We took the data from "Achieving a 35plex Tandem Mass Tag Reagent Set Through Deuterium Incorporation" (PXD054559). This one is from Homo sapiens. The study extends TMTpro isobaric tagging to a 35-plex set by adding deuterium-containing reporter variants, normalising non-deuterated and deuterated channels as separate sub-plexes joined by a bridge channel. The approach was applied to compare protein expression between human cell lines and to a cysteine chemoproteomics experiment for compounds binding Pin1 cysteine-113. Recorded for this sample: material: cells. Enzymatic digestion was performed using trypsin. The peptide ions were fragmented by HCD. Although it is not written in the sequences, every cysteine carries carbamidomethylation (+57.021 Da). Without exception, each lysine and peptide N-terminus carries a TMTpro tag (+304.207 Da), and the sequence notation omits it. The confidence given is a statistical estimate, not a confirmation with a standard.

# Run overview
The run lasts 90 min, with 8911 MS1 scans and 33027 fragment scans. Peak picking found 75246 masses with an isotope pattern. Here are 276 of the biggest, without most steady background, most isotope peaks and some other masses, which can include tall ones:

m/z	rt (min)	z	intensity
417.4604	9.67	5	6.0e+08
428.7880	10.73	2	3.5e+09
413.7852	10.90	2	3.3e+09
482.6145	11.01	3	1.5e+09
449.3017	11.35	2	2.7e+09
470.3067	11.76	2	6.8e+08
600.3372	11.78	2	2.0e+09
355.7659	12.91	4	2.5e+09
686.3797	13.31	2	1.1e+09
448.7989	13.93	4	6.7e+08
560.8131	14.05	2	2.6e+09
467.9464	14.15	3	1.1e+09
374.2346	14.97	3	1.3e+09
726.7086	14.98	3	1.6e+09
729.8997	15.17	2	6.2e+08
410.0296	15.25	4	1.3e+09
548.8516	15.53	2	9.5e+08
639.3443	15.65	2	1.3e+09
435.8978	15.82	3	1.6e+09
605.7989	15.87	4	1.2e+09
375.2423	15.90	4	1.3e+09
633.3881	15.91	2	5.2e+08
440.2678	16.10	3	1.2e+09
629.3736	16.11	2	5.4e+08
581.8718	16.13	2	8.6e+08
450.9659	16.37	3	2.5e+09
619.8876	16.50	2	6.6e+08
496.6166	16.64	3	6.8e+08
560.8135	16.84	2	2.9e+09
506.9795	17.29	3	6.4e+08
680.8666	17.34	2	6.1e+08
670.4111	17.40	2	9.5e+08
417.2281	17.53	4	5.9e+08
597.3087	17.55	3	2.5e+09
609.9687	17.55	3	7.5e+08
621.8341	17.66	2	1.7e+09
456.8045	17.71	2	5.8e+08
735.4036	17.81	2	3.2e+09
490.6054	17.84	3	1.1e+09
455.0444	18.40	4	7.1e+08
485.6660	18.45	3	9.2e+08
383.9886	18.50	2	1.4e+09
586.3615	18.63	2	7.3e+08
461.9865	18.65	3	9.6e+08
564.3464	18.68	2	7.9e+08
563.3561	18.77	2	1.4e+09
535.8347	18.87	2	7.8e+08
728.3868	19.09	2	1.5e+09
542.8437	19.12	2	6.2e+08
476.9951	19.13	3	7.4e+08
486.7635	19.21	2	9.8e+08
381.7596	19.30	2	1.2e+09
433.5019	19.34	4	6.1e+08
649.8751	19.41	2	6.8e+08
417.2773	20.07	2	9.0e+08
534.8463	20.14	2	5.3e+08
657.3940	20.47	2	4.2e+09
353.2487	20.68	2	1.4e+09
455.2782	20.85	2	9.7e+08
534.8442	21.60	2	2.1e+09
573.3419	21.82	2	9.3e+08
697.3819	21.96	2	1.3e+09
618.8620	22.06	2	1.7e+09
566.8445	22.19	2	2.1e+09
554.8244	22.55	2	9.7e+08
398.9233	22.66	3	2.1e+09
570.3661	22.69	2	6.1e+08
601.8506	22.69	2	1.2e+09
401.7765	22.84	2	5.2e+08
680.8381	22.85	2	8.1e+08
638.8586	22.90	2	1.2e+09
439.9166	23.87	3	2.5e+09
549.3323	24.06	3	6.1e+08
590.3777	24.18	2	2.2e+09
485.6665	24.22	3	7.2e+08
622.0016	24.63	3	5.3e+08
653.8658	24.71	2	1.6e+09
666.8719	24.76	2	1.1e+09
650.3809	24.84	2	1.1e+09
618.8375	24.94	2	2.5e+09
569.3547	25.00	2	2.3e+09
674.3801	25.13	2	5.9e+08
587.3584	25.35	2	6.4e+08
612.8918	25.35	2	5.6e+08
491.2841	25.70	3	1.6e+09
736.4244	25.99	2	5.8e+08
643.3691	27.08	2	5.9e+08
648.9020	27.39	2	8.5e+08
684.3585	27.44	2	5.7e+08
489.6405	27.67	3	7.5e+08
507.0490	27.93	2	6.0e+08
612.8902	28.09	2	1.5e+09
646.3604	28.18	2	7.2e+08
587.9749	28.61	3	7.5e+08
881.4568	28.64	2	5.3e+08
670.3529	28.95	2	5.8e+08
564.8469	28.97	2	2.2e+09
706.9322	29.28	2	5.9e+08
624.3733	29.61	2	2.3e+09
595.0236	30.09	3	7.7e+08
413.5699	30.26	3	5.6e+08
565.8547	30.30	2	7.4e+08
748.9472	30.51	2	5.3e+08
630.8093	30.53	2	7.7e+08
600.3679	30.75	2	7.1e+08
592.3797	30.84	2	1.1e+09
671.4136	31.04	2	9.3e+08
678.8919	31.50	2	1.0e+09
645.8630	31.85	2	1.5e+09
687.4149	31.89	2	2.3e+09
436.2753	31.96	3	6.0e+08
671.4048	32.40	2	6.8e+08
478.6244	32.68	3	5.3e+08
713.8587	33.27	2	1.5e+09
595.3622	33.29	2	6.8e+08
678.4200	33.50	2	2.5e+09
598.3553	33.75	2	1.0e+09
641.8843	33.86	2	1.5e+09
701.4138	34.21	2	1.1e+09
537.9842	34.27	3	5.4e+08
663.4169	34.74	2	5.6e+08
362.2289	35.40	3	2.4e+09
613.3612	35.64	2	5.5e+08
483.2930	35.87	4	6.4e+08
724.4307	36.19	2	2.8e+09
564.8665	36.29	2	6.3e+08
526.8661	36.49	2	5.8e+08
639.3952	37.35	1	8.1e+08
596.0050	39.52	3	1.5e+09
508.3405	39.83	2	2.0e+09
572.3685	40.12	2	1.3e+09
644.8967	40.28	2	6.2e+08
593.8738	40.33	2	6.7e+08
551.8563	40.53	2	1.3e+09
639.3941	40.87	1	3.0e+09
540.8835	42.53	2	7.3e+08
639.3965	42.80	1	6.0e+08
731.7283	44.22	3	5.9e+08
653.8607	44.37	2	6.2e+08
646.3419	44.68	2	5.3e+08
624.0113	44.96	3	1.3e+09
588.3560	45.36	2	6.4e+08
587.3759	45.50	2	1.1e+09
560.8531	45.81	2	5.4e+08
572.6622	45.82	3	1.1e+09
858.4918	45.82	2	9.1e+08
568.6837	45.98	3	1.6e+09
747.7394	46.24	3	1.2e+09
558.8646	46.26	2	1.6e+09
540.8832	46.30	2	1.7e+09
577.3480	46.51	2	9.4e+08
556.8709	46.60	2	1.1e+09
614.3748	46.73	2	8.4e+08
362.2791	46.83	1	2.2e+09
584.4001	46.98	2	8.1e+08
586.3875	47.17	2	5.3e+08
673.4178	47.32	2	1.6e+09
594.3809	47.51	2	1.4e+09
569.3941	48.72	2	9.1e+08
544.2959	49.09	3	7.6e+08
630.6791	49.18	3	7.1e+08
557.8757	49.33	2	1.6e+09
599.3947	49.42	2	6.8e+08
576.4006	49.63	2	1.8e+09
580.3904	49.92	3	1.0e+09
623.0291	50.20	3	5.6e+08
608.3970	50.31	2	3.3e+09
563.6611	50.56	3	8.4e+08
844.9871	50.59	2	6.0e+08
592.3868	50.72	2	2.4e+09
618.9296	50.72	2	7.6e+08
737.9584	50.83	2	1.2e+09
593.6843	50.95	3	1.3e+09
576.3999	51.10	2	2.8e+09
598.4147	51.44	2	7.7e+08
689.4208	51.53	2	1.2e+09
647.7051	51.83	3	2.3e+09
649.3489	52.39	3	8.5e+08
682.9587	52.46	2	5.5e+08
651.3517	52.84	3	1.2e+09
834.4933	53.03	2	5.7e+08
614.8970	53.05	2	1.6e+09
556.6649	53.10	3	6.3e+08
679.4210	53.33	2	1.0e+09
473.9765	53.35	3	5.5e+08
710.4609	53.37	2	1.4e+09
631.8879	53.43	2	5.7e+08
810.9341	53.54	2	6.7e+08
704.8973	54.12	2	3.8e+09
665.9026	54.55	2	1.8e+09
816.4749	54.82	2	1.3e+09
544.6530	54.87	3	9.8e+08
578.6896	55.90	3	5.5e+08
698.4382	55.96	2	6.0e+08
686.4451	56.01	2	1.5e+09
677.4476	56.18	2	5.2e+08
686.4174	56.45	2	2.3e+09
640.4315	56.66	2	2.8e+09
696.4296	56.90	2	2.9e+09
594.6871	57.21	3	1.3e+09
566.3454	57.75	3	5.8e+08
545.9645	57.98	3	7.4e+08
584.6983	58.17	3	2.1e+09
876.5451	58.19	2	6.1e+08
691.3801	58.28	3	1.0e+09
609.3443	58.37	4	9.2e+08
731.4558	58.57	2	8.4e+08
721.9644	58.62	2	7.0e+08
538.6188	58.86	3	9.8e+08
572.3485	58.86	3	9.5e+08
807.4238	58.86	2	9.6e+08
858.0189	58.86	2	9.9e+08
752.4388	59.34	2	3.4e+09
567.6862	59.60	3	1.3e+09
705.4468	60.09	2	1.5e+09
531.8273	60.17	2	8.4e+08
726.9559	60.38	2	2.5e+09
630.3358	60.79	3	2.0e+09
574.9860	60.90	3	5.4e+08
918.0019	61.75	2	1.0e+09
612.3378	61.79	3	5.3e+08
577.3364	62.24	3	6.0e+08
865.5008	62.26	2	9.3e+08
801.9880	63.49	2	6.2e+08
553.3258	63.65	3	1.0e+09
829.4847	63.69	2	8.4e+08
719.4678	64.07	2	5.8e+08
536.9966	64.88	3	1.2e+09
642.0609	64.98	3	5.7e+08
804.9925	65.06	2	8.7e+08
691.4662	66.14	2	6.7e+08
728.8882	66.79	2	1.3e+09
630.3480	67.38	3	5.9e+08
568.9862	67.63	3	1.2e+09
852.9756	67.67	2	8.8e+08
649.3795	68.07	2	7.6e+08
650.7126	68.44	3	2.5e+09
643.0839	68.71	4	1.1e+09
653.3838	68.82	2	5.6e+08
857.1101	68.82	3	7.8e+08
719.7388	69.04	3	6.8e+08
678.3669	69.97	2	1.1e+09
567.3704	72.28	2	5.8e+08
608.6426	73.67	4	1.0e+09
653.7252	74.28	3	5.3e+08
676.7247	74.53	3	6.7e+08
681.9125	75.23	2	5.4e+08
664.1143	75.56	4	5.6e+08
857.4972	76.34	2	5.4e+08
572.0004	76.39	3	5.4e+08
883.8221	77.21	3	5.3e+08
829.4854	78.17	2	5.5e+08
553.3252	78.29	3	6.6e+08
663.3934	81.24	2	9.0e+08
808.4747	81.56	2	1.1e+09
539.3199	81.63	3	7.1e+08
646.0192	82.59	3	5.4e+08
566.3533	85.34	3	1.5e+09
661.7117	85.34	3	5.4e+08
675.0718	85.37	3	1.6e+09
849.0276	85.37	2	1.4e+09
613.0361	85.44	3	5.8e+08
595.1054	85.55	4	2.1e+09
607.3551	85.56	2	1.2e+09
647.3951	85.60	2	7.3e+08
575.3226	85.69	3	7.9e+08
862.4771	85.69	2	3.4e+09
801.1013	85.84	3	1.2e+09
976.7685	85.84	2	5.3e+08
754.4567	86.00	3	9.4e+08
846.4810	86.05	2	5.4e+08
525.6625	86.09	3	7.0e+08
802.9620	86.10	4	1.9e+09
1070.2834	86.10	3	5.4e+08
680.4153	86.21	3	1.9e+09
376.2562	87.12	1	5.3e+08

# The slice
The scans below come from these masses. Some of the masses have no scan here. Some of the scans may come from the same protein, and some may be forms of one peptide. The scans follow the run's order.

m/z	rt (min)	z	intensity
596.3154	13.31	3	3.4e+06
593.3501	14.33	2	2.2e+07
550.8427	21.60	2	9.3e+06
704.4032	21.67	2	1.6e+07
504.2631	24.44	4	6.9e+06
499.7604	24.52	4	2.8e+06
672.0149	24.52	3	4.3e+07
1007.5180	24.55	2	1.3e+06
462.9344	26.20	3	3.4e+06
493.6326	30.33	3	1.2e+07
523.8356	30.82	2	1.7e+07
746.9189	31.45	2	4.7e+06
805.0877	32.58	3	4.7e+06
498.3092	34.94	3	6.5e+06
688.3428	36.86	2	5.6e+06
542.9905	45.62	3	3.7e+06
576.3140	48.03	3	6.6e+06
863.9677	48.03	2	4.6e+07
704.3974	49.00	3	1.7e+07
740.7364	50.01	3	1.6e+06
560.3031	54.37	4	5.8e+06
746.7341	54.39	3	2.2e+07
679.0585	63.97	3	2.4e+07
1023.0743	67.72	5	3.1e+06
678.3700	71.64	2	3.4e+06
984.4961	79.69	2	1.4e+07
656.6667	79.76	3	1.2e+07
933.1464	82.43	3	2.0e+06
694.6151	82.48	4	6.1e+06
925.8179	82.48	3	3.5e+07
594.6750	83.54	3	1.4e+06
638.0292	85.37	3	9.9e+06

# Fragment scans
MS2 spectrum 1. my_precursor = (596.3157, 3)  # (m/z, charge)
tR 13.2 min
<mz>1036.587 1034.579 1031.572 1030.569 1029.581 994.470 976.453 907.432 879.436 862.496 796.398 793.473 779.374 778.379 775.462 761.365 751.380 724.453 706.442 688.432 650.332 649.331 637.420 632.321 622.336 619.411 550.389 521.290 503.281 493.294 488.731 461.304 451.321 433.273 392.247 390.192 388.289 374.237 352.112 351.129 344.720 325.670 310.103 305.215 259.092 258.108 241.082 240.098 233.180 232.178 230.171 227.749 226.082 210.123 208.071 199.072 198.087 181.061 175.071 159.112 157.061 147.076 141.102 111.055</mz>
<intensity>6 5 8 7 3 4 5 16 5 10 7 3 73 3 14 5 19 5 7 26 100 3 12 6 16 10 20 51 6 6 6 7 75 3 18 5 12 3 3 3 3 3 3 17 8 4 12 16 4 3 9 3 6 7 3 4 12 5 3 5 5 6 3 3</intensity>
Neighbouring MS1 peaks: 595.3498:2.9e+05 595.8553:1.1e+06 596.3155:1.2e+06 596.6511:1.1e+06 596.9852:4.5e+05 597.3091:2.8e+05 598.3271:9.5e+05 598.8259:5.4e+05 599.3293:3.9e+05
Sequences that fit:
1. SEEEQSS(-18.01)SSVK (0.45)
2. SEEEQSSS(-18.01)SVK (0.25)
3. SEEEQS(-18.01)SSSVK (0.10)
4. SEEEQSSSS(-18.01)VK (0.05)
Protein: Heterogeneous nuclear ribonucleoproteins C1/C2 (HNRNPC, P07910)
Matched peaks (first sequence):
147.08  internal SS-CO
157.06  internal SS(-18.01)
175.07  internal SS
240.10  internal EQ-H2O
241.08  internal EE-H2O
258.11  internal EQ
259.09  internal EE
305.22  whole tag
392.25  b1
451.32  y1
493.29  a2
503.28  b2-H2O
521.29  b2
550.39  y2
619.41  y3-H2O
622.34  a3
632.32  b3-H2O
637.42  y3
650.33  b3
706.44  y4-H2O
724.45  y4
751.38  a4
761.37  b4-H2O
775.46  y5-H2O
779.37  b4
793.47  y5
862.50  y6-H2O
879.44  a5
907.43  b5
976.45  b6-H2O
994.47  b6

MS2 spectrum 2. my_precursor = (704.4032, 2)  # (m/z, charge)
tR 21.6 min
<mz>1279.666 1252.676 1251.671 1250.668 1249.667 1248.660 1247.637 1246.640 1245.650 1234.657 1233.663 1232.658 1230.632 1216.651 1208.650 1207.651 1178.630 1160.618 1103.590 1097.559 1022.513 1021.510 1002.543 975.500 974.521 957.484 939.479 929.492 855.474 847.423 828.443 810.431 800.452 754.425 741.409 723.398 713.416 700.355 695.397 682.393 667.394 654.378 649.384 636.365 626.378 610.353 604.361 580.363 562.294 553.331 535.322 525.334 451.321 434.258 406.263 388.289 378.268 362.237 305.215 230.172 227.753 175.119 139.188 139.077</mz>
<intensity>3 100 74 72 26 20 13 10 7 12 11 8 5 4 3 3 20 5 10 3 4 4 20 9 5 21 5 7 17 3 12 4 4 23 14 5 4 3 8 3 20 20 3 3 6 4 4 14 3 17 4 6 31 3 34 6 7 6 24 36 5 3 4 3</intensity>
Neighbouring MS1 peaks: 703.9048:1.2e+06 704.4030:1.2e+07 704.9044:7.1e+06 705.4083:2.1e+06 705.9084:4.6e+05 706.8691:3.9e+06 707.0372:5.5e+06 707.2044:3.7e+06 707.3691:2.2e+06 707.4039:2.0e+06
Sequences that fit:
1. TFTSSEK (0.99)
Protein: SLAIN motif-containing protein 1 (SLAIN1, Q8ND83)
Matched peaks:
305.22  whole tag
378.27  a1
406.26  b1
451.32  y1
525.33  a2
535.32  b2-H2O
553.33  b2
580.36  y2
626.38  a3
636.37  b3-H2O
649.38  y3-H2O
654.38  b3
667.39  y3
695.40  precursor-H2O++
713.42  a4
723.40  b4-H2O
741.41  b4
754.43  y4
800.45  a5
810.43  b5-H2O
828.44  b5
855.47  y5
929.49  a6
939.48  b6-H2O
957.48  b6
1002.54  y6

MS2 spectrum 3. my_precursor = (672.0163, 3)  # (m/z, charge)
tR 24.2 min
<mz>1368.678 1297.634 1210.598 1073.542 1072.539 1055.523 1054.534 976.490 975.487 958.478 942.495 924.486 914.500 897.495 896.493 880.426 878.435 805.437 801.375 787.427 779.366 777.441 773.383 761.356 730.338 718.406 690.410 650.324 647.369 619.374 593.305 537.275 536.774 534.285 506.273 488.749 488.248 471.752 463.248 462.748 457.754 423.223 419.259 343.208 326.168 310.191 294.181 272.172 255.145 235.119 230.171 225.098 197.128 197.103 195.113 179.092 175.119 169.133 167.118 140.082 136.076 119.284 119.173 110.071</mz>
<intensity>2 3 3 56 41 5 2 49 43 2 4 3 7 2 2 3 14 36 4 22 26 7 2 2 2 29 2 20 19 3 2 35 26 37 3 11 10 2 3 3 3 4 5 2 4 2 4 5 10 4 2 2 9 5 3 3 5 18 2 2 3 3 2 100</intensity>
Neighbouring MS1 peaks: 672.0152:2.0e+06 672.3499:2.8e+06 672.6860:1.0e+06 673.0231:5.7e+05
Sequences that fit:
1. NDIASHPPVEGSYAPR (0.99)
Protein: Staphylococcal nuclease domain-containing protein 1 (SND1, Q7KZF4)
Matched peaks:
110.07  immonium H
136.08  immonium Y
167.12  internal PP-CO
169.13  internal PV-CO
175.12  y1
195.11  internal PP
197.10  internal SH-CO
197.13  internal PV
225.10  internal SH
235.12  internal HP
255.15  y2-NH3
272.17  y2
294.18  internal PPV
326.17  internal PVE
343.21  y3
419.26  b1
423.22  internal PPVE
462.75  b6-H2O++
463.25  b6-H2O++ M+1
471.75  b6++
488.25  y9++
488.75  y9++ M+1
506.27  y4
534.29  b2
536.77  y10++
537.28  y10++ M+1
593.31  y5
619.37  a3
647.37  b3
650.32  y6
690.41  a4
718.41  b4
761.36  y7-H2O
777.44  a5
779.37  y7
787.43  b5-H2O
805.44  b5
878.44  y8
914.50  a6
924.49  b6-H2O
942.50  b6
975.49  y9
976.49  y9 M+1
1054.53  y10-H2O
1055.52  y10-NH3
1072.54  y10

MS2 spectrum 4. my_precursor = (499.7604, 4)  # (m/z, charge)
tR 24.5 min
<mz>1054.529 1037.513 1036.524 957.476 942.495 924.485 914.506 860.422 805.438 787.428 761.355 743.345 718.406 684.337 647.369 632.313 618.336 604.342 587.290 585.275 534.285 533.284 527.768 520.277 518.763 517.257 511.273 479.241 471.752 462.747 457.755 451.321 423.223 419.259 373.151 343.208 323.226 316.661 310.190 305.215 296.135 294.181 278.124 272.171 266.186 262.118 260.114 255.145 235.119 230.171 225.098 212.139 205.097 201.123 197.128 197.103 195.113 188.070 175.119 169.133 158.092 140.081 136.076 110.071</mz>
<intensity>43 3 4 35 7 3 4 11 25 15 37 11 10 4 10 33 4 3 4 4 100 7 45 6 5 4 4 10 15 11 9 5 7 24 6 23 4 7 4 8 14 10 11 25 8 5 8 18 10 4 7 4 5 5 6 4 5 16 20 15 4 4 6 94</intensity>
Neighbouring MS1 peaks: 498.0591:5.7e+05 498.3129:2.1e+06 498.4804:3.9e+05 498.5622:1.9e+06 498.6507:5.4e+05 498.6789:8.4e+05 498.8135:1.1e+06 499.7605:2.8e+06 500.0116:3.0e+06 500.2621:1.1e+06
Relative to scan 3, the neutral mass is about 18.01 Da lighter. Recurring here: that scan's b3, b4, b5, b6, b6++, y1, y2 and y3. Moved by the same mass, divided by the ion's charge: that scan's y6 to 632.31, y7 to 761.36, y8 to 860.42, y9 to 957.48, y9++ to 479.24.
Sequences that fit:
1. NDIASHPPVEGS(-18.01)YAPR (0.85)
Protein: Staphylococcal nuclease domain-containing protein 1 (SND1, Q7KZF4)
Matched peaks:
110.07  immonium H
136.08  immonium Y
158.09  y1-NH3
169.13  internal PV-CO
175.12  y1
195.11  internal PP
197.10  internal SH-CO
197.13  internal PV
225.10  internal SH
235.12  internal HP
255.15  y2-NH3
272.17  y2
278.12  internal ASH-H2O
294.18  internal PPV
296.14  internal ASH
305.22  whole tag
316.66  y6++
343.21  y3
419.26  b1
423.22  internal PPVE
462.75  b6-H2O++
471.75  b6++
479.24  y9++
511.27  b7-H2O++
517.26  b2-NH3
518.76  y10-H2O++
520.28  b7++
527.77  y10++
534.29  b2
587.29  y11-H2O++
618.34  b9++
632.31  y6
647.37  b3
718.41  b4
743.35  y7-H2O
761.36  y7
787.43  b5-H2O
805.44  b5
860.42  y8
914.51  a6
924.49  b6-H2O
942.50  b6
957.48  y9
1036.52  y10-H2O
1037.51  y10-NH3
1054.53  y10

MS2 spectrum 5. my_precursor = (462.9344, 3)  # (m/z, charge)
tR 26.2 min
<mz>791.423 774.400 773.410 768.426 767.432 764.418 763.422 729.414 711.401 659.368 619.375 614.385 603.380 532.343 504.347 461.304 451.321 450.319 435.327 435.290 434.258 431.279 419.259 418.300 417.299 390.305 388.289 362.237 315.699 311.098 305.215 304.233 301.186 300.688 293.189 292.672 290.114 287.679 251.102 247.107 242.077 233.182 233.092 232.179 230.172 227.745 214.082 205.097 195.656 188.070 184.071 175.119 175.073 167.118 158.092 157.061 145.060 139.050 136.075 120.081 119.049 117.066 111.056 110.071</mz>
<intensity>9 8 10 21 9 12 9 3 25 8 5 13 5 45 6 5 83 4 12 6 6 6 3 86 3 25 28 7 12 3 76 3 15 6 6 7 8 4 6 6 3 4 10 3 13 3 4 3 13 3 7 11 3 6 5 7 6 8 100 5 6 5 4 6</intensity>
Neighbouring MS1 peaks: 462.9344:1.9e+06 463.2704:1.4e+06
Sequences that fit:
1. LNSGD(-18.01)YK (0.85)
Protein: Staphylococcal nuclease domain-containing protein 1 (SND1, Q7KZF4)
Matched peaks:
117.07  internal SG-CO
136.08  immonium Y
145.06  internal SG
242.08  internal SGD(-18.01)
305.22  whole tag
390.31  a1
418.30  b1
451.32  y1
504.35  a2
532.34  b2
614.39  y2
619.38  b3
659.37  b4-NH3
711.40  y3
768.43  y4
773.41  b5

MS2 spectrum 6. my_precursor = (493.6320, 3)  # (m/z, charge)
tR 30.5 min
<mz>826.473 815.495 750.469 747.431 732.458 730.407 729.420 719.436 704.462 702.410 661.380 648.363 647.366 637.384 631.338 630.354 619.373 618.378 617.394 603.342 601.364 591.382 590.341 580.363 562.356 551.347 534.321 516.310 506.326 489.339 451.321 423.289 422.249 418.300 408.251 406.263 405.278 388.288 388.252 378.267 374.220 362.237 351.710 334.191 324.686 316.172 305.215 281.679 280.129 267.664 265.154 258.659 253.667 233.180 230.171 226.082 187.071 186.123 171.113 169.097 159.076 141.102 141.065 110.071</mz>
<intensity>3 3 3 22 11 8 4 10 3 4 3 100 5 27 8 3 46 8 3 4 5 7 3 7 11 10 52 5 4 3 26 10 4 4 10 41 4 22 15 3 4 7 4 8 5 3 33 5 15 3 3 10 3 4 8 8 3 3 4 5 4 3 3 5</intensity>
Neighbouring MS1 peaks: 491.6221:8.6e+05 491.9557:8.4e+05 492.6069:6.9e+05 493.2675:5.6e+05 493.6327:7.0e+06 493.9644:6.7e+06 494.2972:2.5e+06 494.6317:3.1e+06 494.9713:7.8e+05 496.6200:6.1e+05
Sequences that fit: no peptide assigned

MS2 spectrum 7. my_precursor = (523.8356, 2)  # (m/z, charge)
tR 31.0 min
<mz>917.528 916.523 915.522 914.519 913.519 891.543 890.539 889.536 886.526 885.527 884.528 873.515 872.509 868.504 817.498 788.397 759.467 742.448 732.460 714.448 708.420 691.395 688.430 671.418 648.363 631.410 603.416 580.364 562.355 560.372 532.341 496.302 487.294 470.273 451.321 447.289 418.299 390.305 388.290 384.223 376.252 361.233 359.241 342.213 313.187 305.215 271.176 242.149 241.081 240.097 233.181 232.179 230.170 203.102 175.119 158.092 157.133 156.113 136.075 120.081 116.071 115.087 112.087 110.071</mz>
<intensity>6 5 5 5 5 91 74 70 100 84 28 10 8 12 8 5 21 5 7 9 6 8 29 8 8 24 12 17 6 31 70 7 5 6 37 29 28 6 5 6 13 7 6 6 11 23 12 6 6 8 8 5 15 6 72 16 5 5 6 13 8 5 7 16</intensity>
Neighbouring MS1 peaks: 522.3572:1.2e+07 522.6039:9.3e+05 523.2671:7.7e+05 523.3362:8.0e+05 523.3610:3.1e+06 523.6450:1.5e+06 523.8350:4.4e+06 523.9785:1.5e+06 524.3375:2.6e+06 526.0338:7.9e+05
Sequences that fit:
1. AALQAIR (0.60)
2. AAIQALR (0.25)
3. AALQALR (0.15)
Protein: Transitional endoplasmic reticulum ATPase (VCP, P55072) (or a close relative)
Matched peaks (first sequence):
112.09  immonium R-NH3
158.09  y1-NH3
175.12  y1
271.18  y2-NH3
305.22  whole tag
313.19  internal ALQ
342.21  y3-NH3
359.24  y3
376.25  b1
384.22  internal ALQA
447.29  b2
470.27  y4-NH3
487.29  y4
560.37  b3
671.42  y6
688.43  b4
759.47  b5

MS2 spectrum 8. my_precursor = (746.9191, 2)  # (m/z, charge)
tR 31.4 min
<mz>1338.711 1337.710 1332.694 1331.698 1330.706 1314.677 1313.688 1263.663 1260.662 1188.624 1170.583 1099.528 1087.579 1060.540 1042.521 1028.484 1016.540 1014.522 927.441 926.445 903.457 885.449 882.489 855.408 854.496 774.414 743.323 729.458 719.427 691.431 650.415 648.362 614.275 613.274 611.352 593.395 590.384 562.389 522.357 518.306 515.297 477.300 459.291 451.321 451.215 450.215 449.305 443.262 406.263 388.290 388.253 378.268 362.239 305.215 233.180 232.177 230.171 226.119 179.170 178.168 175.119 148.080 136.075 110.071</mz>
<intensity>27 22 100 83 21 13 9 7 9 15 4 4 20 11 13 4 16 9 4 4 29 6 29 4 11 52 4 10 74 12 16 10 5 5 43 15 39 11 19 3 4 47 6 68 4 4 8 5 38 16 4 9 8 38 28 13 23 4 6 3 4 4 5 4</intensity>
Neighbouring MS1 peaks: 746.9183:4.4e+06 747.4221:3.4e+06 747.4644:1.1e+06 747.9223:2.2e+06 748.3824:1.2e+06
Sequences that fit:
1. TALEYCK (0.99)
Protein: Ribosome quality control complex subunit TCF25 (TCF25, Q9BQ70)
Matched peaks:
136.08  immonium Y
305.22  whole tag
378.27  a1
406.26  b1
449.31  a2
451.32  y1
459.29  b2-H2O
477.30  b2
562.39  a3
590.38  b3
611.35  y2
691.43  a4
719.43  b4
774.41  y3
854.50  a5
882.49  b5
885.45  y4-H2O
903.46  y4
1014.52  a6
1016.54  y5
1042.52  b6
1087.58  y6

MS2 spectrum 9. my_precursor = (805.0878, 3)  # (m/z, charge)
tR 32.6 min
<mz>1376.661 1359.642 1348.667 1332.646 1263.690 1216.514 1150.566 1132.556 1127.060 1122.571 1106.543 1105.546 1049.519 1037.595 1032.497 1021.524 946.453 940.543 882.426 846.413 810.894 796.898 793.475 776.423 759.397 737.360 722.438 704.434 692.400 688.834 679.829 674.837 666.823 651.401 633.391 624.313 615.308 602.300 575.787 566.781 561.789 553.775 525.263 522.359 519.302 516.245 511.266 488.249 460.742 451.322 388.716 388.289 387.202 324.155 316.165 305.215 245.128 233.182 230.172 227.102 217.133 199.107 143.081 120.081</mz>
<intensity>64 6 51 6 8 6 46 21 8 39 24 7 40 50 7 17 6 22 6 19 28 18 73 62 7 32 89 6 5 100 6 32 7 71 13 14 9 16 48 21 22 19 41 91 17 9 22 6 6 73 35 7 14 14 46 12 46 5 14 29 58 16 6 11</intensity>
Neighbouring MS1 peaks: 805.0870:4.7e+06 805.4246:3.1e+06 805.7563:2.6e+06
Sequences that fit:
1. READGSETPEPFAAEAK (0.99)
Protein: Staphylococcal nuclease domain-containing protein 1 (SND1, Q7KZF4)
Matched peaks:
120.08  immonium F
143.08  internal AA
199.11  internal TP
217.13  internal PF-CO
227.10  internal PE
245.13  internal PF
305.22  whole tag
316.17  internal PFA
324.16  internal PEP
387.20  internal PFAA
388.72  b4++
451.32  y1
460.74  b6++
516.25  internal PFAAE
519.30  y7++
522.36  y2
525.26  b7++
566.78  b8-H2O++
575.79  b8++
615.31  b9-H2O++
624.31  b9++
633.39  y3-H2O
651.40  y3
679.83  b10-H2O++
688.83  b10++
722.44  y4
737.36  b11++
759.40  b4-NH3
776.42  b4
793.48  y5
810.89  b12++
846.41  b13++
940.54  y6
946.45  b15++
1021.52  a7
1032.50  b7-NH3
1037.60  y7
1049.52  b7
1122.57  a8
1132.56  b8-H2O
1150.57  b8
1263.69  y9
1348.67  a10
1359.64  b10-NH3
1376.66  b10

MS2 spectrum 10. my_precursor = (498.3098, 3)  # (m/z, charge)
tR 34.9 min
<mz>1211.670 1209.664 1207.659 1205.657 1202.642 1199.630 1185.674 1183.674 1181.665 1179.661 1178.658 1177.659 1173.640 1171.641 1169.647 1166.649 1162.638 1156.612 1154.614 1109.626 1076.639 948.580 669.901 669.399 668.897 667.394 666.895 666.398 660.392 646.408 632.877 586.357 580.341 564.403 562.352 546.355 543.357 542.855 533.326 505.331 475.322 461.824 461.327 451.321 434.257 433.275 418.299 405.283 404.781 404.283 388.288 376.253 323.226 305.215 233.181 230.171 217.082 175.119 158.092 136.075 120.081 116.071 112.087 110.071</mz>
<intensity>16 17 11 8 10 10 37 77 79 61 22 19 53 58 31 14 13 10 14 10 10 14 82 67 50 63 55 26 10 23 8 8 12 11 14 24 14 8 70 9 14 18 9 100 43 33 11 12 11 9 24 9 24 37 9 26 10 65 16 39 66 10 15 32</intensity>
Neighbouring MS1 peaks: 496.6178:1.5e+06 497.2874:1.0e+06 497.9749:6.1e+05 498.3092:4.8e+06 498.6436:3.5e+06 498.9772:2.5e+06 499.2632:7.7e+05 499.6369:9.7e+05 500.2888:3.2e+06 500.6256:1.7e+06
Sequences that fit:
1. AKLYFSR (0.90)
Protein: Glycogen debranching enzyme (AGL, P35573)
Matched peaks:
112.09  immonium R-NH3
120.08  immonium F
136.08  immonium Y
158.09  y1-NH3
175.12  y1
305.22  whole tag
376.25  b1
404.78  b2++
461.33  b3++
542.86  b4++

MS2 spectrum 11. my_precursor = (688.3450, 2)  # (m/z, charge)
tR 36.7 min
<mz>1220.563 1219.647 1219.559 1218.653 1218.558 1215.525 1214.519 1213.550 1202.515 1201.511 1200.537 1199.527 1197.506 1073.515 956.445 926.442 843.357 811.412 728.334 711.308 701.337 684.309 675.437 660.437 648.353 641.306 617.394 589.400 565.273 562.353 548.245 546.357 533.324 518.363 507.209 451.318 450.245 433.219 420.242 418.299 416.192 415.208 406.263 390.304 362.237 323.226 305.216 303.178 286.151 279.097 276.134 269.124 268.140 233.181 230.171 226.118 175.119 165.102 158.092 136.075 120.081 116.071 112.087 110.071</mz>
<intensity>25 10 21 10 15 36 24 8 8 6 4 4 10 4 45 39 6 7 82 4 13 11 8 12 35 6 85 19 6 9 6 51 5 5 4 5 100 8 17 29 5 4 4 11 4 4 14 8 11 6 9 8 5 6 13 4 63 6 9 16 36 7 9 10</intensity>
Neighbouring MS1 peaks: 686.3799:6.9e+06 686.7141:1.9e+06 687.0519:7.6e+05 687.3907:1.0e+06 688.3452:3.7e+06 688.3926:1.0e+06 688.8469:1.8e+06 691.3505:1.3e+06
Sequences that fit:
1. DLDYDFQR (0.99)
Protein: Heterogeneous nuclear ribonucleoproteins C1/C2 (HNRNPC, P07910)
Matched peaks:
112.09  immonium R-NH3
120.08  immonium F
136.08  immonium Y
158.09  y1-NH3
175.12  y1
276.13  internal FQ
279.10  internal DY
286.15  y2-NH3
303.18  y2
305.22  whole tag
420.24  b1
433.22  y3-NH3
450.25  y3
507.21  internal LDYD
533.32  b2
548.25  y4-NH3
565.27  y4
648.35  b3
711.31  y5-NH3
728.33  y5
811.41  b4
843.36  y6
926.44  b5
956.45  y7
1073.52  b6

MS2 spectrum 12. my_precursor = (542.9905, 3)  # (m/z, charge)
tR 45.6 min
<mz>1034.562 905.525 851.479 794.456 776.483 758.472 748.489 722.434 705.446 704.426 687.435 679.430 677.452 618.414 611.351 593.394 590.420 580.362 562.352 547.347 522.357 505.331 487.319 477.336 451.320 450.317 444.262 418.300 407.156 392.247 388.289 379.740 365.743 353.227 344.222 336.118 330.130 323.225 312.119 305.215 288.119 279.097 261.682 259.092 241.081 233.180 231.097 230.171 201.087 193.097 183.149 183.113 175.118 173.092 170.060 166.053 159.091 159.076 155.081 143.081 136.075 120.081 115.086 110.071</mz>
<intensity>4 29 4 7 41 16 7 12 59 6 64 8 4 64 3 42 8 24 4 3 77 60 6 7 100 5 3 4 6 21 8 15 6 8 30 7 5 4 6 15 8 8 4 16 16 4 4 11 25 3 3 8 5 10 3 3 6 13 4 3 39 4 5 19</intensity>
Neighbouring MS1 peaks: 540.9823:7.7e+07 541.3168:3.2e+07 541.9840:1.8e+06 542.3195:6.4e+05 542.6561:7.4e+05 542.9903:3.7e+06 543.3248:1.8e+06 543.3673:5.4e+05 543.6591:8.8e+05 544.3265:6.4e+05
Sequences that fit:
1. SLLSAEEAAK (0.99)
Protein: Staphylococcal nuclease domain-containing protein 1 (SND1, Q7KZF4)
Matched peaks:
115.09  internal AA-CO
143.08  internal AA
159.08  internal SA
173.09  internal AE-CO
201.09  internal AE
231.10  internal EE-CO
241.08  internal EE-H2O
259.09  internal EE
261.68  y2++
288.12  internal SAE
305.22  whole tag
312.12  internal AEE-H2O
330.13  internal AEE
392.25  b1
451.32  y1
477.34  a2
487.32  b2-H2O
505.33  b2
522.36  y2
590.42  a3
593.39  y3
618.41  b3
677.45  a4
687.44  b4-H2O
704.43  y4-H2O
705.45  b4
722.43  y4
748.49  a5
758.47  b5-H2O
776.48  b5
851.48  y5
905.53  b6
1034.56  b7

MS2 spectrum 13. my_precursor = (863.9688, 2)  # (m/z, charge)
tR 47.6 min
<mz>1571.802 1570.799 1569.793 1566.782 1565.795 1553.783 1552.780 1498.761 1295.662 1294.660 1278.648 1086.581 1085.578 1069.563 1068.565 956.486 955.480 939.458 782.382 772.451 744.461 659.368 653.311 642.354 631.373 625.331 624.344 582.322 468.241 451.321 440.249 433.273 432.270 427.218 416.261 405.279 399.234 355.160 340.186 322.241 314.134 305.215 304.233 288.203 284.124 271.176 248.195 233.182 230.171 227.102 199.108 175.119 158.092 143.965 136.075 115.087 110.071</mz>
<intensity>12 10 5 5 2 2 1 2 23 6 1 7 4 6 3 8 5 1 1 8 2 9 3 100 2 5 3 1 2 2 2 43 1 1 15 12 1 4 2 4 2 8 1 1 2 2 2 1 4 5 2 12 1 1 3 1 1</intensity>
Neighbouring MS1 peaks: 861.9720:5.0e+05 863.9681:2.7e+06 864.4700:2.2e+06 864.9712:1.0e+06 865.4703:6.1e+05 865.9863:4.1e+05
Sequences that fit:
1. QPELPTDPEGALR (0.99)
Protein: Protein phosphatase 1F (PPM1F, P49593)
Matched peaks:
158.09  y1-NH3
175.12  y1
199.11  internal PT
227.10  internal PE
271.18  y2-NH3
284.12  internal PEG
288.20  y2
305.22  whole tag
314.13  internal PTD
340.19  internal PEL
355.16  internal PEGA
399.23  y4-NH3
405.28  a1
416.26  y4
427.22  internal LPTD
433.27  b1
468.24  internal PEGAL
624.34  y6-H2O
625.33  y6-NH3
631.37  a3
642.35  y6
653.31  internal PELPTD
659.37  b3
744.46  a4
772.45  b4
955.48  y9
1068.57  y10
1085.58  b7
1294.66  y12

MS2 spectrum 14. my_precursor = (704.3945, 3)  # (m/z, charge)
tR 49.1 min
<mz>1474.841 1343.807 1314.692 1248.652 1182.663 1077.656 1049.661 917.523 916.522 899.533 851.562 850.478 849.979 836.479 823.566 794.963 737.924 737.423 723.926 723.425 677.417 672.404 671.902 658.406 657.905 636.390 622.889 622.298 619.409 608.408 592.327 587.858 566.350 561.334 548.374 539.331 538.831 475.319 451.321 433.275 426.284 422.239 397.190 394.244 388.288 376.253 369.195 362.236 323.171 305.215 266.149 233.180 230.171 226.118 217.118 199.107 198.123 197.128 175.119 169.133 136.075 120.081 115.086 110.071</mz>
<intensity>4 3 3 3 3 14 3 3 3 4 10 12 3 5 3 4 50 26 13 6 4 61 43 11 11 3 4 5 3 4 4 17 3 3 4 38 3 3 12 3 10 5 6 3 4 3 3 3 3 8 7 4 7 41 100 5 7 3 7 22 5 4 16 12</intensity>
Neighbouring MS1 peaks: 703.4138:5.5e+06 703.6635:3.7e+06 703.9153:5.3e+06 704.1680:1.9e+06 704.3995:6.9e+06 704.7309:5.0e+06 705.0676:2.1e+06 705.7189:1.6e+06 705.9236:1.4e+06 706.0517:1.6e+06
Sequences that fit:
1. GGKPEPPAMPQPVPT (0.90)
Protein: Small ribosomal subunit protein uS3 (RPS3, P23396)
Matched peaks:
199.11  y2-H2O
217.12  y2
266.15  internal PPA
305.22  whole tag
323.17  internal PQP
362.24  b1
397.19  internal PPAM
422.24  internal PQPV
426.28  b3++
539.33  b5++
587.86  b6++
622.30  internal PPAMPQ
636.39  b7++
671.90  b8++
672.40  b8++ M+1
737.42  b9++
823.57  a3
849.98  b11++
851.56  b3
1049.66  a5
1077.66  b5

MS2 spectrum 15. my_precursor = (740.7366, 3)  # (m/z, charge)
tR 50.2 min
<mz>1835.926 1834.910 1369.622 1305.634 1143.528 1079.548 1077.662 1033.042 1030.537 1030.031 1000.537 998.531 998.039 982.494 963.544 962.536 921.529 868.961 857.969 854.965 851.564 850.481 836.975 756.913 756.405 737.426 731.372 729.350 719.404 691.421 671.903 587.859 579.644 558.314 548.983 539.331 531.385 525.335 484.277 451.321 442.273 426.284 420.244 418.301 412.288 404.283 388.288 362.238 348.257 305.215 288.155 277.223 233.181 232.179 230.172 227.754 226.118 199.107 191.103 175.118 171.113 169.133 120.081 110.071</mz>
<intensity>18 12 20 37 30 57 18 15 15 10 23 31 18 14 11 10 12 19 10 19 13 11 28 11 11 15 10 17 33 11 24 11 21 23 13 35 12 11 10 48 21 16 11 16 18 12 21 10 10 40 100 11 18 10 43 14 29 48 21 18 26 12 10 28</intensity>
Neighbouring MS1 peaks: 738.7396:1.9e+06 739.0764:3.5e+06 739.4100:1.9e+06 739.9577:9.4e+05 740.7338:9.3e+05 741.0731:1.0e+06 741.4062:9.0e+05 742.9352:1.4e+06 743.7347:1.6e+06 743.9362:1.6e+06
Sequences that fit: no peptide assigned

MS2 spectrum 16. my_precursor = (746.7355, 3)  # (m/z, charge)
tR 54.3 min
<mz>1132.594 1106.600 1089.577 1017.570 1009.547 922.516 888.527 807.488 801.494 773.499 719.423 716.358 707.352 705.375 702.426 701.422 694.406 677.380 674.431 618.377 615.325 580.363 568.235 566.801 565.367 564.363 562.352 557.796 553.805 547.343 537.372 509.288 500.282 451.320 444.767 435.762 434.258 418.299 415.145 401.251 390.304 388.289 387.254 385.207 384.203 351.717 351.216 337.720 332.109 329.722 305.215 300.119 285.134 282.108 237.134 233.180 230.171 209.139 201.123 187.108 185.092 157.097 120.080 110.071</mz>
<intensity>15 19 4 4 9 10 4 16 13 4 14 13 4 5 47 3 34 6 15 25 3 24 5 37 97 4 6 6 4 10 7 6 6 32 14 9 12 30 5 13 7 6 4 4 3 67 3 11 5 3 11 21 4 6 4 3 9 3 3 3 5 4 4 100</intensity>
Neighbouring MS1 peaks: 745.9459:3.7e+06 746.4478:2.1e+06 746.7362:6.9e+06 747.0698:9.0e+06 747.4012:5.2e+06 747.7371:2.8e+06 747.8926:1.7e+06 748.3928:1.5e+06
Sequences that fit:
1. LFHVSEDPSDLNEK (0.99)
Protein: Glycogen debranching enzyme (AGL, P35573)
Matched peaks:
110.07  immonium H
120.08  immonium F
157.10  internal PS-CO
185.09  internal PS
187.11  internal VS
209.14  internal HV-CO
237.13  internal HV
282.11  internal DPS-H2O
285.13  internal FH
300.12  internal DPS
305.22  whole tag
332.11  internal SED
351.72  b3++
384.20  internal FHV
390.30  a1
401.25  b4++
415.15  internal DPSD
418.30  b1
435.76  b5-H2O++
444.77  b5++
451.32  y1
500.28  b6-H2O++
509.29  b6++
537.37  a2
553.81  y7++
557.80  b7-H2O++
562.35  y2-H2O
565.37  b2
566.80  b7++
580.36  y2
615.33  b8++
674.43  a3
677.38  y3-NH3
694.41  y3
702.43  b3
707.35  b10-H2O++
716.36  b10++
773.50  a4
801.49  b4
807.49  y4
888.53  b5
922.52  y5
1009.55  y6
1017.57  b6
1089.58  y7-NH3
1106.60  y7
1132.59  b7

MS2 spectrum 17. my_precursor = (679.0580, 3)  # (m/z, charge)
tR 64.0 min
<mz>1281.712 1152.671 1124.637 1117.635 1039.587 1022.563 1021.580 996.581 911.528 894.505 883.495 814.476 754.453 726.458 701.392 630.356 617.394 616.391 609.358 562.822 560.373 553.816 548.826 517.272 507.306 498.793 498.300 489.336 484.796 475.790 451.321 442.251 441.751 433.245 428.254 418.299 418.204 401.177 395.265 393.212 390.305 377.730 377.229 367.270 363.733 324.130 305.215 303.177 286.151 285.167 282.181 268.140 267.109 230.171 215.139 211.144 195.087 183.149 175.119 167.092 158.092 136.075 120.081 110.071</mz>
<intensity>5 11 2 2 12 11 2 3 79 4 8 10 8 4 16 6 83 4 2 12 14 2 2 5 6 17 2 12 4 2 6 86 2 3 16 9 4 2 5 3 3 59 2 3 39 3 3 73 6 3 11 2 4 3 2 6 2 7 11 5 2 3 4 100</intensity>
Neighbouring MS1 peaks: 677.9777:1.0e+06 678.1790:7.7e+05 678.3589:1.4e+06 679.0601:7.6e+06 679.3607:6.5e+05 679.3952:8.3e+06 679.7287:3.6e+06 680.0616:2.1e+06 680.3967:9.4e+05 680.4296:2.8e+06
Sequences that fit:
1. LAAGHELQPLAIVDQR (0.99)
Protein: Gap junction alpha-1 protein (GJA1, P17302)
Matched peaks:
110.07  immonium H
158.09  y1-NH3
167.09  internal GH-CO
175.12  y1
183.15  internal PL-CO
195.09  internal GH
211.14  internal PL
267.11  internal HE
282.18  internal PLA
285.17  y2-H2O
286.15  y2-NH3
303.18  y2
305.22  whole tag
324.13  internal GHE
377.73  b5++
390.31  a1
395.27  internal PLAI
401.18  y3-NH3
418.20  y3
418.30  b1
433.25  b6-H2O++
442.25  b6++
489.34  b2
498.79  b7++
517.27  y4
553.82  b8-H2O++
560.37  b3
562.82  b8++
609.36  internal PLAIVD
617.39  b4
630.36  y5
701.39  y6
726.46  a5
754.45  b5
814.48  y7
883.50  b6
894.51  y8-NH3
911.53  y8
996.58  b7
1021.58  y9-H2O
1022.56  y9-NH3
1039.59  y9
1124.64  b8
1152.67  y10
1281.71  y11

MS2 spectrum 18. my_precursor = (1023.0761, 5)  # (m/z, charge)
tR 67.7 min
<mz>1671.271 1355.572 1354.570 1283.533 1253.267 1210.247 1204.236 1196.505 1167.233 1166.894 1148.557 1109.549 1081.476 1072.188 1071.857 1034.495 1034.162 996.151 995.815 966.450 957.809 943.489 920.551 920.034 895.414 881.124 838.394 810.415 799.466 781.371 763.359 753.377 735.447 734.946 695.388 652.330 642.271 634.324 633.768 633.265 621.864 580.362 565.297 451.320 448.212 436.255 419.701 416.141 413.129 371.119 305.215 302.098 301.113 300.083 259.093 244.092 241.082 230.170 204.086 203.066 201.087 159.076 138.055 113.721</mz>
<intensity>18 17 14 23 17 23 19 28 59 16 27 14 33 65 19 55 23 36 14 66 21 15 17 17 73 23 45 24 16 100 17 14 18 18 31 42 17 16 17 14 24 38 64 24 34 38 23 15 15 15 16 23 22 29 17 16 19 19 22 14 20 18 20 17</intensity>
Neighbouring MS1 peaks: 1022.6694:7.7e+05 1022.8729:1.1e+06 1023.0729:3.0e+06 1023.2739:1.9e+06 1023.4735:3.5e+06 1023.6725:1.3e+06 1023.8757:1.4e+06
Sequences that fit:
1. MESEGGADDSAEEGDLLDDDDNEDRGDDQLELIKDDEK as its M+1 isotope (0.95)
Protein: Heterogeneous nuclear ribonucleoproteins C1/C2 (HNRNPC, P07910)
Matched peaks:
159.08  internal SA
201.09  internal AE
203.07  internal DS
241.08  internal EE-H2O
244.09  internal NE
259.09  internal EE
301.11  internal GGAD
302.10  internal ADD
305.22  whole tag
416.14  internal GDDQ
436.26  b1
451.32  y1
565.30  b2
580.36  y2
621.86  y5++
634.32  b3-H2O
652.33  b3
695.39  y3
734.95  y7++
735.45  y7++ M+1
753.38  a4
763.36  b4-H2O
781.37  b4
799.47  y8++
810.42  y4
838.39  b5
895.41  b6
920.03  y10++
966.45  b7
995.82  y20+++
996.15  y20+++ M+1
1034.16  y21+++
1034.50  y21+++ M+1
1071.86  y22+++
1072.19  y22+++ M+1
1081.48  b8
1109.55  y23+++
1166.89  y25+++
1167.23  y25+++ M+1
1196.51  b9
1283.53  b10
1354.57  b11
1355.57  b11 M+1

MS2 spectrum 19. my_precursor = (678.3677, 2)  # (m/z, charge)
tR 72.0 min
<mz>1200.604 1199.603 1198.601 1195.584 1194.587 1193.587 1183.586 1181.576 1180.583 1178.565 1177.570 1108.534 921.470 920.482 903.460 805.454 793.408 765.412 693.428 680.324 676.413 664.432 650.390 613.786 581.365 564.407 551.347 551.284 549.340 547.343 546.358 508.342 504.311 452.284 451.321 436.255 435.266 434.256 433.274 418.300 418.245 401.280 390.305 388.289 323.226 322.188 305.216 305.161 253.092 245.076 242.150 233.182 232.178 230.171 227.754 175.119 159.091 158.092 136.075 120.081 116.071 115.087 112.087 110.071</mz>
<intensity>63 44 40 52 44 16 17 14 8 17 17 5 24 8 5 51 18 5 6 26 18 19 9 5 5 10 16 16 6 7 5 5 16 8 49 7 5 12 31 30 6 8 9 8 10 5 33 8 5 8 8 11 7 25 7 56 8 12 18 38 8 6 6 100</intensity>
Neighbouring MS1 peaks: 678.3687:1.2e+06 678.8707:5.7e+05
Sequences that fit:
1. MDELQLFR (0.99)
Protein: Transitional endoplasmic reticulum ATPase (VCP, P55072)
Matched peaks:
112.09  immonium R-NH3
120.08  immonium F
158.09  y1-NH3
175.12  y1
305.16  y2-NH3
305.22  whole tag
322.19  y2
418.25  y3-NH3
436.26  b1
551.28  b2
676.41  y5
680.32  b3
765.41  a4
793.41  b4
805.45  y6
903.46  b5-H2O
920.48  y7
921.47  b5

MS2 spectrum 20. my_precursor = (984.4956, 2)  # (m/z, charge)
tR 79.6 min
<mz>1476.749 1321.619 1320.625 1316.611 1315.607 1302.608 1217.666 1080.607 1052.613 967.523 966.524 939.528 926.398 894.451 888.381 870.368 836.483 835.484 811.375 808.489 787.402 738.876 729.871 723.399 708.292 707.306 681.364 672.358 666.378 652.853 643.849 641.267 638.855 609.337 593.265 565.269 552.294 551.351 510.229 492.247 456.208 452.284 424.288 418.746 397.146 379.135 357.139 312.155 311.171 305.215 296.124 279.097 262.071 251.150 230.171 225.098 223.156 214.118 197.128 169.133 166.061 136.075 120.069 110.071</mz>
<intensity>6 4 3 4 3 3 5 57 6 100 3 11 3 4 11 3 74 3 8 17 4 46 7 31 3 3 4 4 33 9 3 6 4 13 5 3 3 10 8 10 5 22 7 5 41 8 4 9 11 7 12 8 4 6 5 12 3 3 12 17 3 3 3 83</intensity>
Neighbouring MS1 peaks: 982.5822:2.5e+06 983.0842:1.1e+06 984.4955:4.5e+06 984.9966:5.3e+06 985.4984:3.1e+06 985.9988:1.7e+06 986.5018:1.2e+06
Sequences that fit:
1. FVDGLMIHSGDPVNY (0.99)
Protein: Small ribosomal subunit protein uS3 (RPS3, P23396)
Matched peaks:
110.07  immonium H
136.08  immonium Y
169.13  internal PV-CO
197.13  internal PV
214.12  internal VN
223.16  internal IH-CO
225.10  internal HS
251.15  internal IH
279.10  y2-NH3
296.12  y2
305.22  whole tag
311.17  internal PVN
312.16  internal DPV
357.14  internal SGDP
397.15  internal HSGD
424.29  a1
452.28  b1
492.25  y4
551.35  b2
609.34  b8++
643.85  b9-H2O++
652.85  b9++
666.38  b3
672.36  b10-H2O++
681.36  b10++
723.40  b4
729.87  b11-H2O++
738.88  b11++
787.40  b12++
808.49  a5
836.48  b5
870.37  y8-H2O
888.38  y8
939.53  a6
967.52  b6
1052.61  a7
1080.61  b7
1217.67  b8
1302.61  y12
1476.75  b11

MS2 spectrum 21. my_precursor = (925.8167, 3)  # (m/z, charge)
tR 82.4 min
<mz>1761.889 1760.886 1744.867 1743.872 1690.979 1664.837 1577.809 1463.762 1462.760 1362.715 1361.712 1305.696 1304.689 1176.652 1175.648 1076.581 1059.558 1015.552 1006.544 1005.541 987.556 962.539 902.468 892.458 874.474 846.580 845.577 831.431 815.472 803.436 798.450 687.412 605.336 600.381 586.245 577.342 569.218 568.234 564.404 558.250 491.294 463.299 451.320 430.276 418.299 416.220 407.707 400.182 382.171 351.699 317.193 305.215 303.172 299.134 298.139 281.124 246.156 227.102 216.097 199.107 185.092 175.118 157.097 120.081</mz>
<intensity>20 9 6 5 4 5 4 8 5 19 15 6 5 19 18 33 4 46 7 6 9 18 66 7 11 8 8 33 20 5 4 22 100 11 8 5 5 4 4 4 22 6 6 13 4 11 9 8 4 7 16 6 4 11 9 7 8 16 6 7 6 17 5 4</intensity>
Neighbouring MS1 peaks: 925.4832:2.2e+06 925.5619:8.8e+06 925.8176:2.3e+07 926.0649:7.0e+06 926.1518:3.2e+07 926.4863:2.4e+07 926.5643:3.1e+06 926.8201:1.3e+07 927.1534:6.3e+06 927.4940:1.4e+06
Sequences that fit:
1. WNPEALPSNTGEVNFQSGIIAAR (0.99)
Protein: Glycogen debranching enzyme (AGL, P35573)
Matched peaks:
120.08  immonium F
157.10  internal PS-CO
175.12  y1
185.09  internal PS
199.11  internal PE-CO
216.10  internal NT
227.10  internal PE
246.16  y2
281.12  internal PSN-H2O
298.14  internal PEA
299.13  internal PSN
305.22  whole tag
317.19  y3
400.18  internal PSNT
430.28  y4
463.30  a1
491.29  b1
577.34  a2
586.25  internal PSNTGE
600.38  y6
605.34  b2
687.41  y7
798.45  y8-NH3
803.44  a4
815.47  y8
831.43  b4
874.47  a5
902.47  b5
962.54  y9
987.56  a6
1015.55  b6
1059.56  y10-NH3
1076.58  y10
1175.65  y11
1176.65  y11 M+1
1304.69  y12
1305.70  y12 M+1
1361.71  y13
1362.72  y13 M+1
1462.76  y14
1463.76  y14 M+1
1743.87  y17-NH3
1744.87  y17-NH3 M+1
1760.89  y17

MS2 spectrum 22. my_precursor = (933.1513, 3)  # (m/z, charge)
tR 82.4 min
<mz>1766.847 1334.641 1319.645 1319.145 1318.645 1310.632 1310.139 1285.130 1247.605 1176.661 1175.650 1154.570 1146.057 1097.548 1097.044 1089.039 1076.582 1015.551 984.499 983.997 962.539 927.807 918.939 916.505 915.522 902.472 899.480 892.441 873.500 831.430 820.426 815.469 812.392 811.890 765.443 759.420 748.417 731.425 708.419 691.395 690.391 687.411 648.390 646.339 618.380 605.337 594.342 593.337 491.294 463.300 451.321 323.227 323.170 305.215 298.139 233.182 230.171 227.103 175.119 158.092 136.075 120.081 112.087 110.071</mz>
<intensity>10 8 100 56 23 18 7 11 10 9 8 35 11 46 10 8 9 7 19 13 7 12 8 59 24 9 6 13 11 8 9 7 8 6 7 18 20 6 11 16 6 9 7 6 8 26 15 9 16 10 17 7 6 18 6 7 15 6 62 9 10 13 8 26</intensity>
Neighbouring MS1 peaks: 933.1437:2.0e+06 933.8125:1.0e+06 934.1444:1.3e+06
Relative to scan 21, the neutral mass is about 22.00 Da heavier. Shared peaks include scan 21's b5, b6, y1, y7, y8, y9, y10 and y11.
Sequences that fit:
1. WNPEALPSNTGEVNFQSGIIAAR with a sodium ion in place of a proton (+21.982 Da); the site is not settled (0.90)
Protein: Glycogen debranching enzyme (AGL, P35573)
Matched peaks:
112.09  immonium R-NH3
120.08  immonium F
158.09  y1-NH3
175.12  y1
298.14  internal PEA
305.22  whole tag
463.30  a1
491.29  b1
605.34  b2
687.41  y7
815.47  y8
831.43  b4
902.47  b5
962.54  y9
984.00  y19++
984.50  y19++ M+1
1015.55  b6
1076.58  y10
1097.04  y21++
1175.65  y11
1176.66  y11 M+1

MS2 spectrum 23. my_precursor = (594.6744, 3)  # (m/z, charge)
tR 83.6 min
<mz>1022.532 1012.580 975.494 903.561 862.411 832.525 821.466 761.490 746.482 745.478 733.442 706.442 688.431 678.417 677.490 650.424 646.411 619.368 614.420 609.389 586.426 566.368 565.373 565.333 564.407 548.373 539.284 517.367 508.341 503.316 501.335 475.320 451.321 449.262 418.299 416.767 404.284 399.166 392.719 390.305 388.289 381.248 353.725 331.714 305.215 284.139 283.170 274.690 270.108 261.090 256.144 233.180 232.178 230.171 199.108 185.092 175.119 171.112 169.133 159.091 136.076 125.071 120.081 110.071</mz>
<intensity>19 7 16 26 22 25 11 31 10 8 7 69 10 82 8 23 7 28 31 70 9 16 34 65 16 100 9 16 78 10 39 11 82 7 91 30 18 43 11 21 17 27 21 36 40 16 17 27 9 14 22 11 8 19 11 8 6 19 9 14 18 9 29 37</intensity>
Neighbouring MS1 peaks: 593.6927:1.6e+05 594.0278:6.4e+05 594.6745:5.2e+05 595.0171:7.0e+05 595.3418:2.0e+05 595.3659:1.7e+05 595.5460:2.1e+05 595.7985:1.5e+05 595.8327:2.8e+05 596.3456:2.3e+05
Sequences that fit:
1. IM(+15.99)LPWDPTGK (0.99)
Protein: Small ribosomal subunit protein uS3 (RPS3, P23396)
Matched peaks:
159.09  immonium W
305.22  whole tag
353.73  y4++
390.31  a1
399.17  internal PWD
418.30  b1
451.32  y1
501.34  b2-CH4SO
508.34  y2
565.33  b2
609.39  y3
614.42  b3-CH4SO
650.42  a3
678.42  b3
688.43  y4-H2O
706.44  y4
821.47  y5
1012.58  b6-CH4SO

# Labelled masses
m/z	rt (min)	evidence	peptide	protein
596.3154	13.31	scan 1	SEEEQSS(-18.01)SSVK (site uncertain)	HNRNPC
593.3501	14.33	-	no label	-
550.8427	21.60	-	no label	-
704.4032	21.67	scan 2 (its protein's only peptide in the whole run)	TFTSSEK	SLAIN1 (rests on one peptide)
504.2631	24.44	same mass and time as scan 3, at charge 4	NDIASHPPVEGSYAPR	SND1
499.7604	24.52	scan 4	NDIASHPPVEGS(-18.01)YAPR	SND1
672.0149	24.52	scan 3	NDIASHPPVEGSYAPR	SND1
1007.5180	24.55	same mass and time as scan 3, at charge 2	NDIASHPPVEGSYAPR	SND1
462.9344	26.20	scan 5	LNSGD(-18.01)YK	SND1
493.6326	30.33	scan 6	no label	-
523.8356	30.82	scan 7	AALQAIR (I or L uncertain)	VCP (or a close relative)
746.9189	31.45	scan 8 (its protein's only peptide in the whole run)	TALEYCK	TCF25 (rests on one peptide)
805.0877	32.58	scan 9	READGSETPEPFAAEAK	SND1
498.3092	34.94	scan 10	AKLYFSR	AGL
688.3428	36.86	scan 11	DLDYDFQR	HNRNPC
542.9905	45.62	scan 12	SLLSAEEAAK	SND1
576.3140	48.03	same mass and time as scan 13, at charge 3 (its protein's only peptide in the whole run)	QPELPTDPEGALR	PPM1F (rests on one peptide)
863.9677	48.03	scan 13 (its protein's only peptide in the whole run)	QPELPTDPEGALR	PPM1F (rests on one peptide)
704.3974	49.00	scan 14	GGKPEPPAMPQPVPT	RPS3
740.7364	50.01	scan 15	no label	-
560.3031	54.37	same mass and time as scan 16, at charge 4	LFHVSEDPSDLNEK	AGL
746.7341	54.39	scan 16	LFHVSEDPSDLNEK	AGL
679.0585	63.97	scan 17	LAAGHELQPLAIVDQR	GJA1
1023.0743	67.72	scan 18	MESEGGADDSAEEGDLLDDDDNEDRGDDQLELIKDDEK as its M+1 isotope	HNRNPC
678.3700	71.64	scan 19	MDELQLFR	VCP
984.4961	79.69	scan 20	FVDGLMIHSGDPVNY	RPS3
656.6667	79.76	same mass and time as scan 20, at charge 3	FVDGLMIHSGDPVNY	RPS3
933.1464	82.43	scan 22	WNPEALPSNTGEVNFQSGIIAAR with a sodium ion in place of a proton (+21.982 Da); the site is not settled	AGL
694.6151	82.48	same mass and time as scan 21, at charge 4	WNPEALPSNTGEVNFQSGIIAAR	AGL
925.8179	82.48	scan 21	WNPEALPSNTGEVNFQSGIIAAR	AGL
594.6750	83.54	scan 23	IM(+15.99)LPWDPTGK	RPS3
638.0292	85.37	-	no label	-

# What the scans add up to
- Scans 1, 11 and 18: 3 peptides of Heterogeneous nuclear ribonucleoproteins C1/C2 (HNRNPC, P07910). These scans cover residues 123-130, 233-243 and 251-288 of its 306 residues.
- Scans 3, 4, 5, 9 and 12: 4 peptides of Staphylococcal nuclease domain-containing protein 1 (SND1, Q7KZF4). These scans cover residues 233-249, 360-366, 642-651 and 716-731 of its 910 residues.
- Scans 7 and 19: 2 peptides of Transitional endoplasmic reticulum ATPase (VCP, P55072). These scans cover residues 46-53 and 418-424 of its 806 residues. 1 of the peptides could also come from a close relative.
- Scans 10, 16, 21 and 22: 3 peptides of Glycogen debranching enzyme (AGL, P35573). These scans cover residues 680-702, 1338-1351 and 1461-1467 of its 1532 residues.
- Scans 14, 20 and 23: 3 peptides of Small ribosomal subunit protein uS3 (RPS3, P23396). These scans cover residues 152-166, 188-197 and 228-242 of its 243 residues.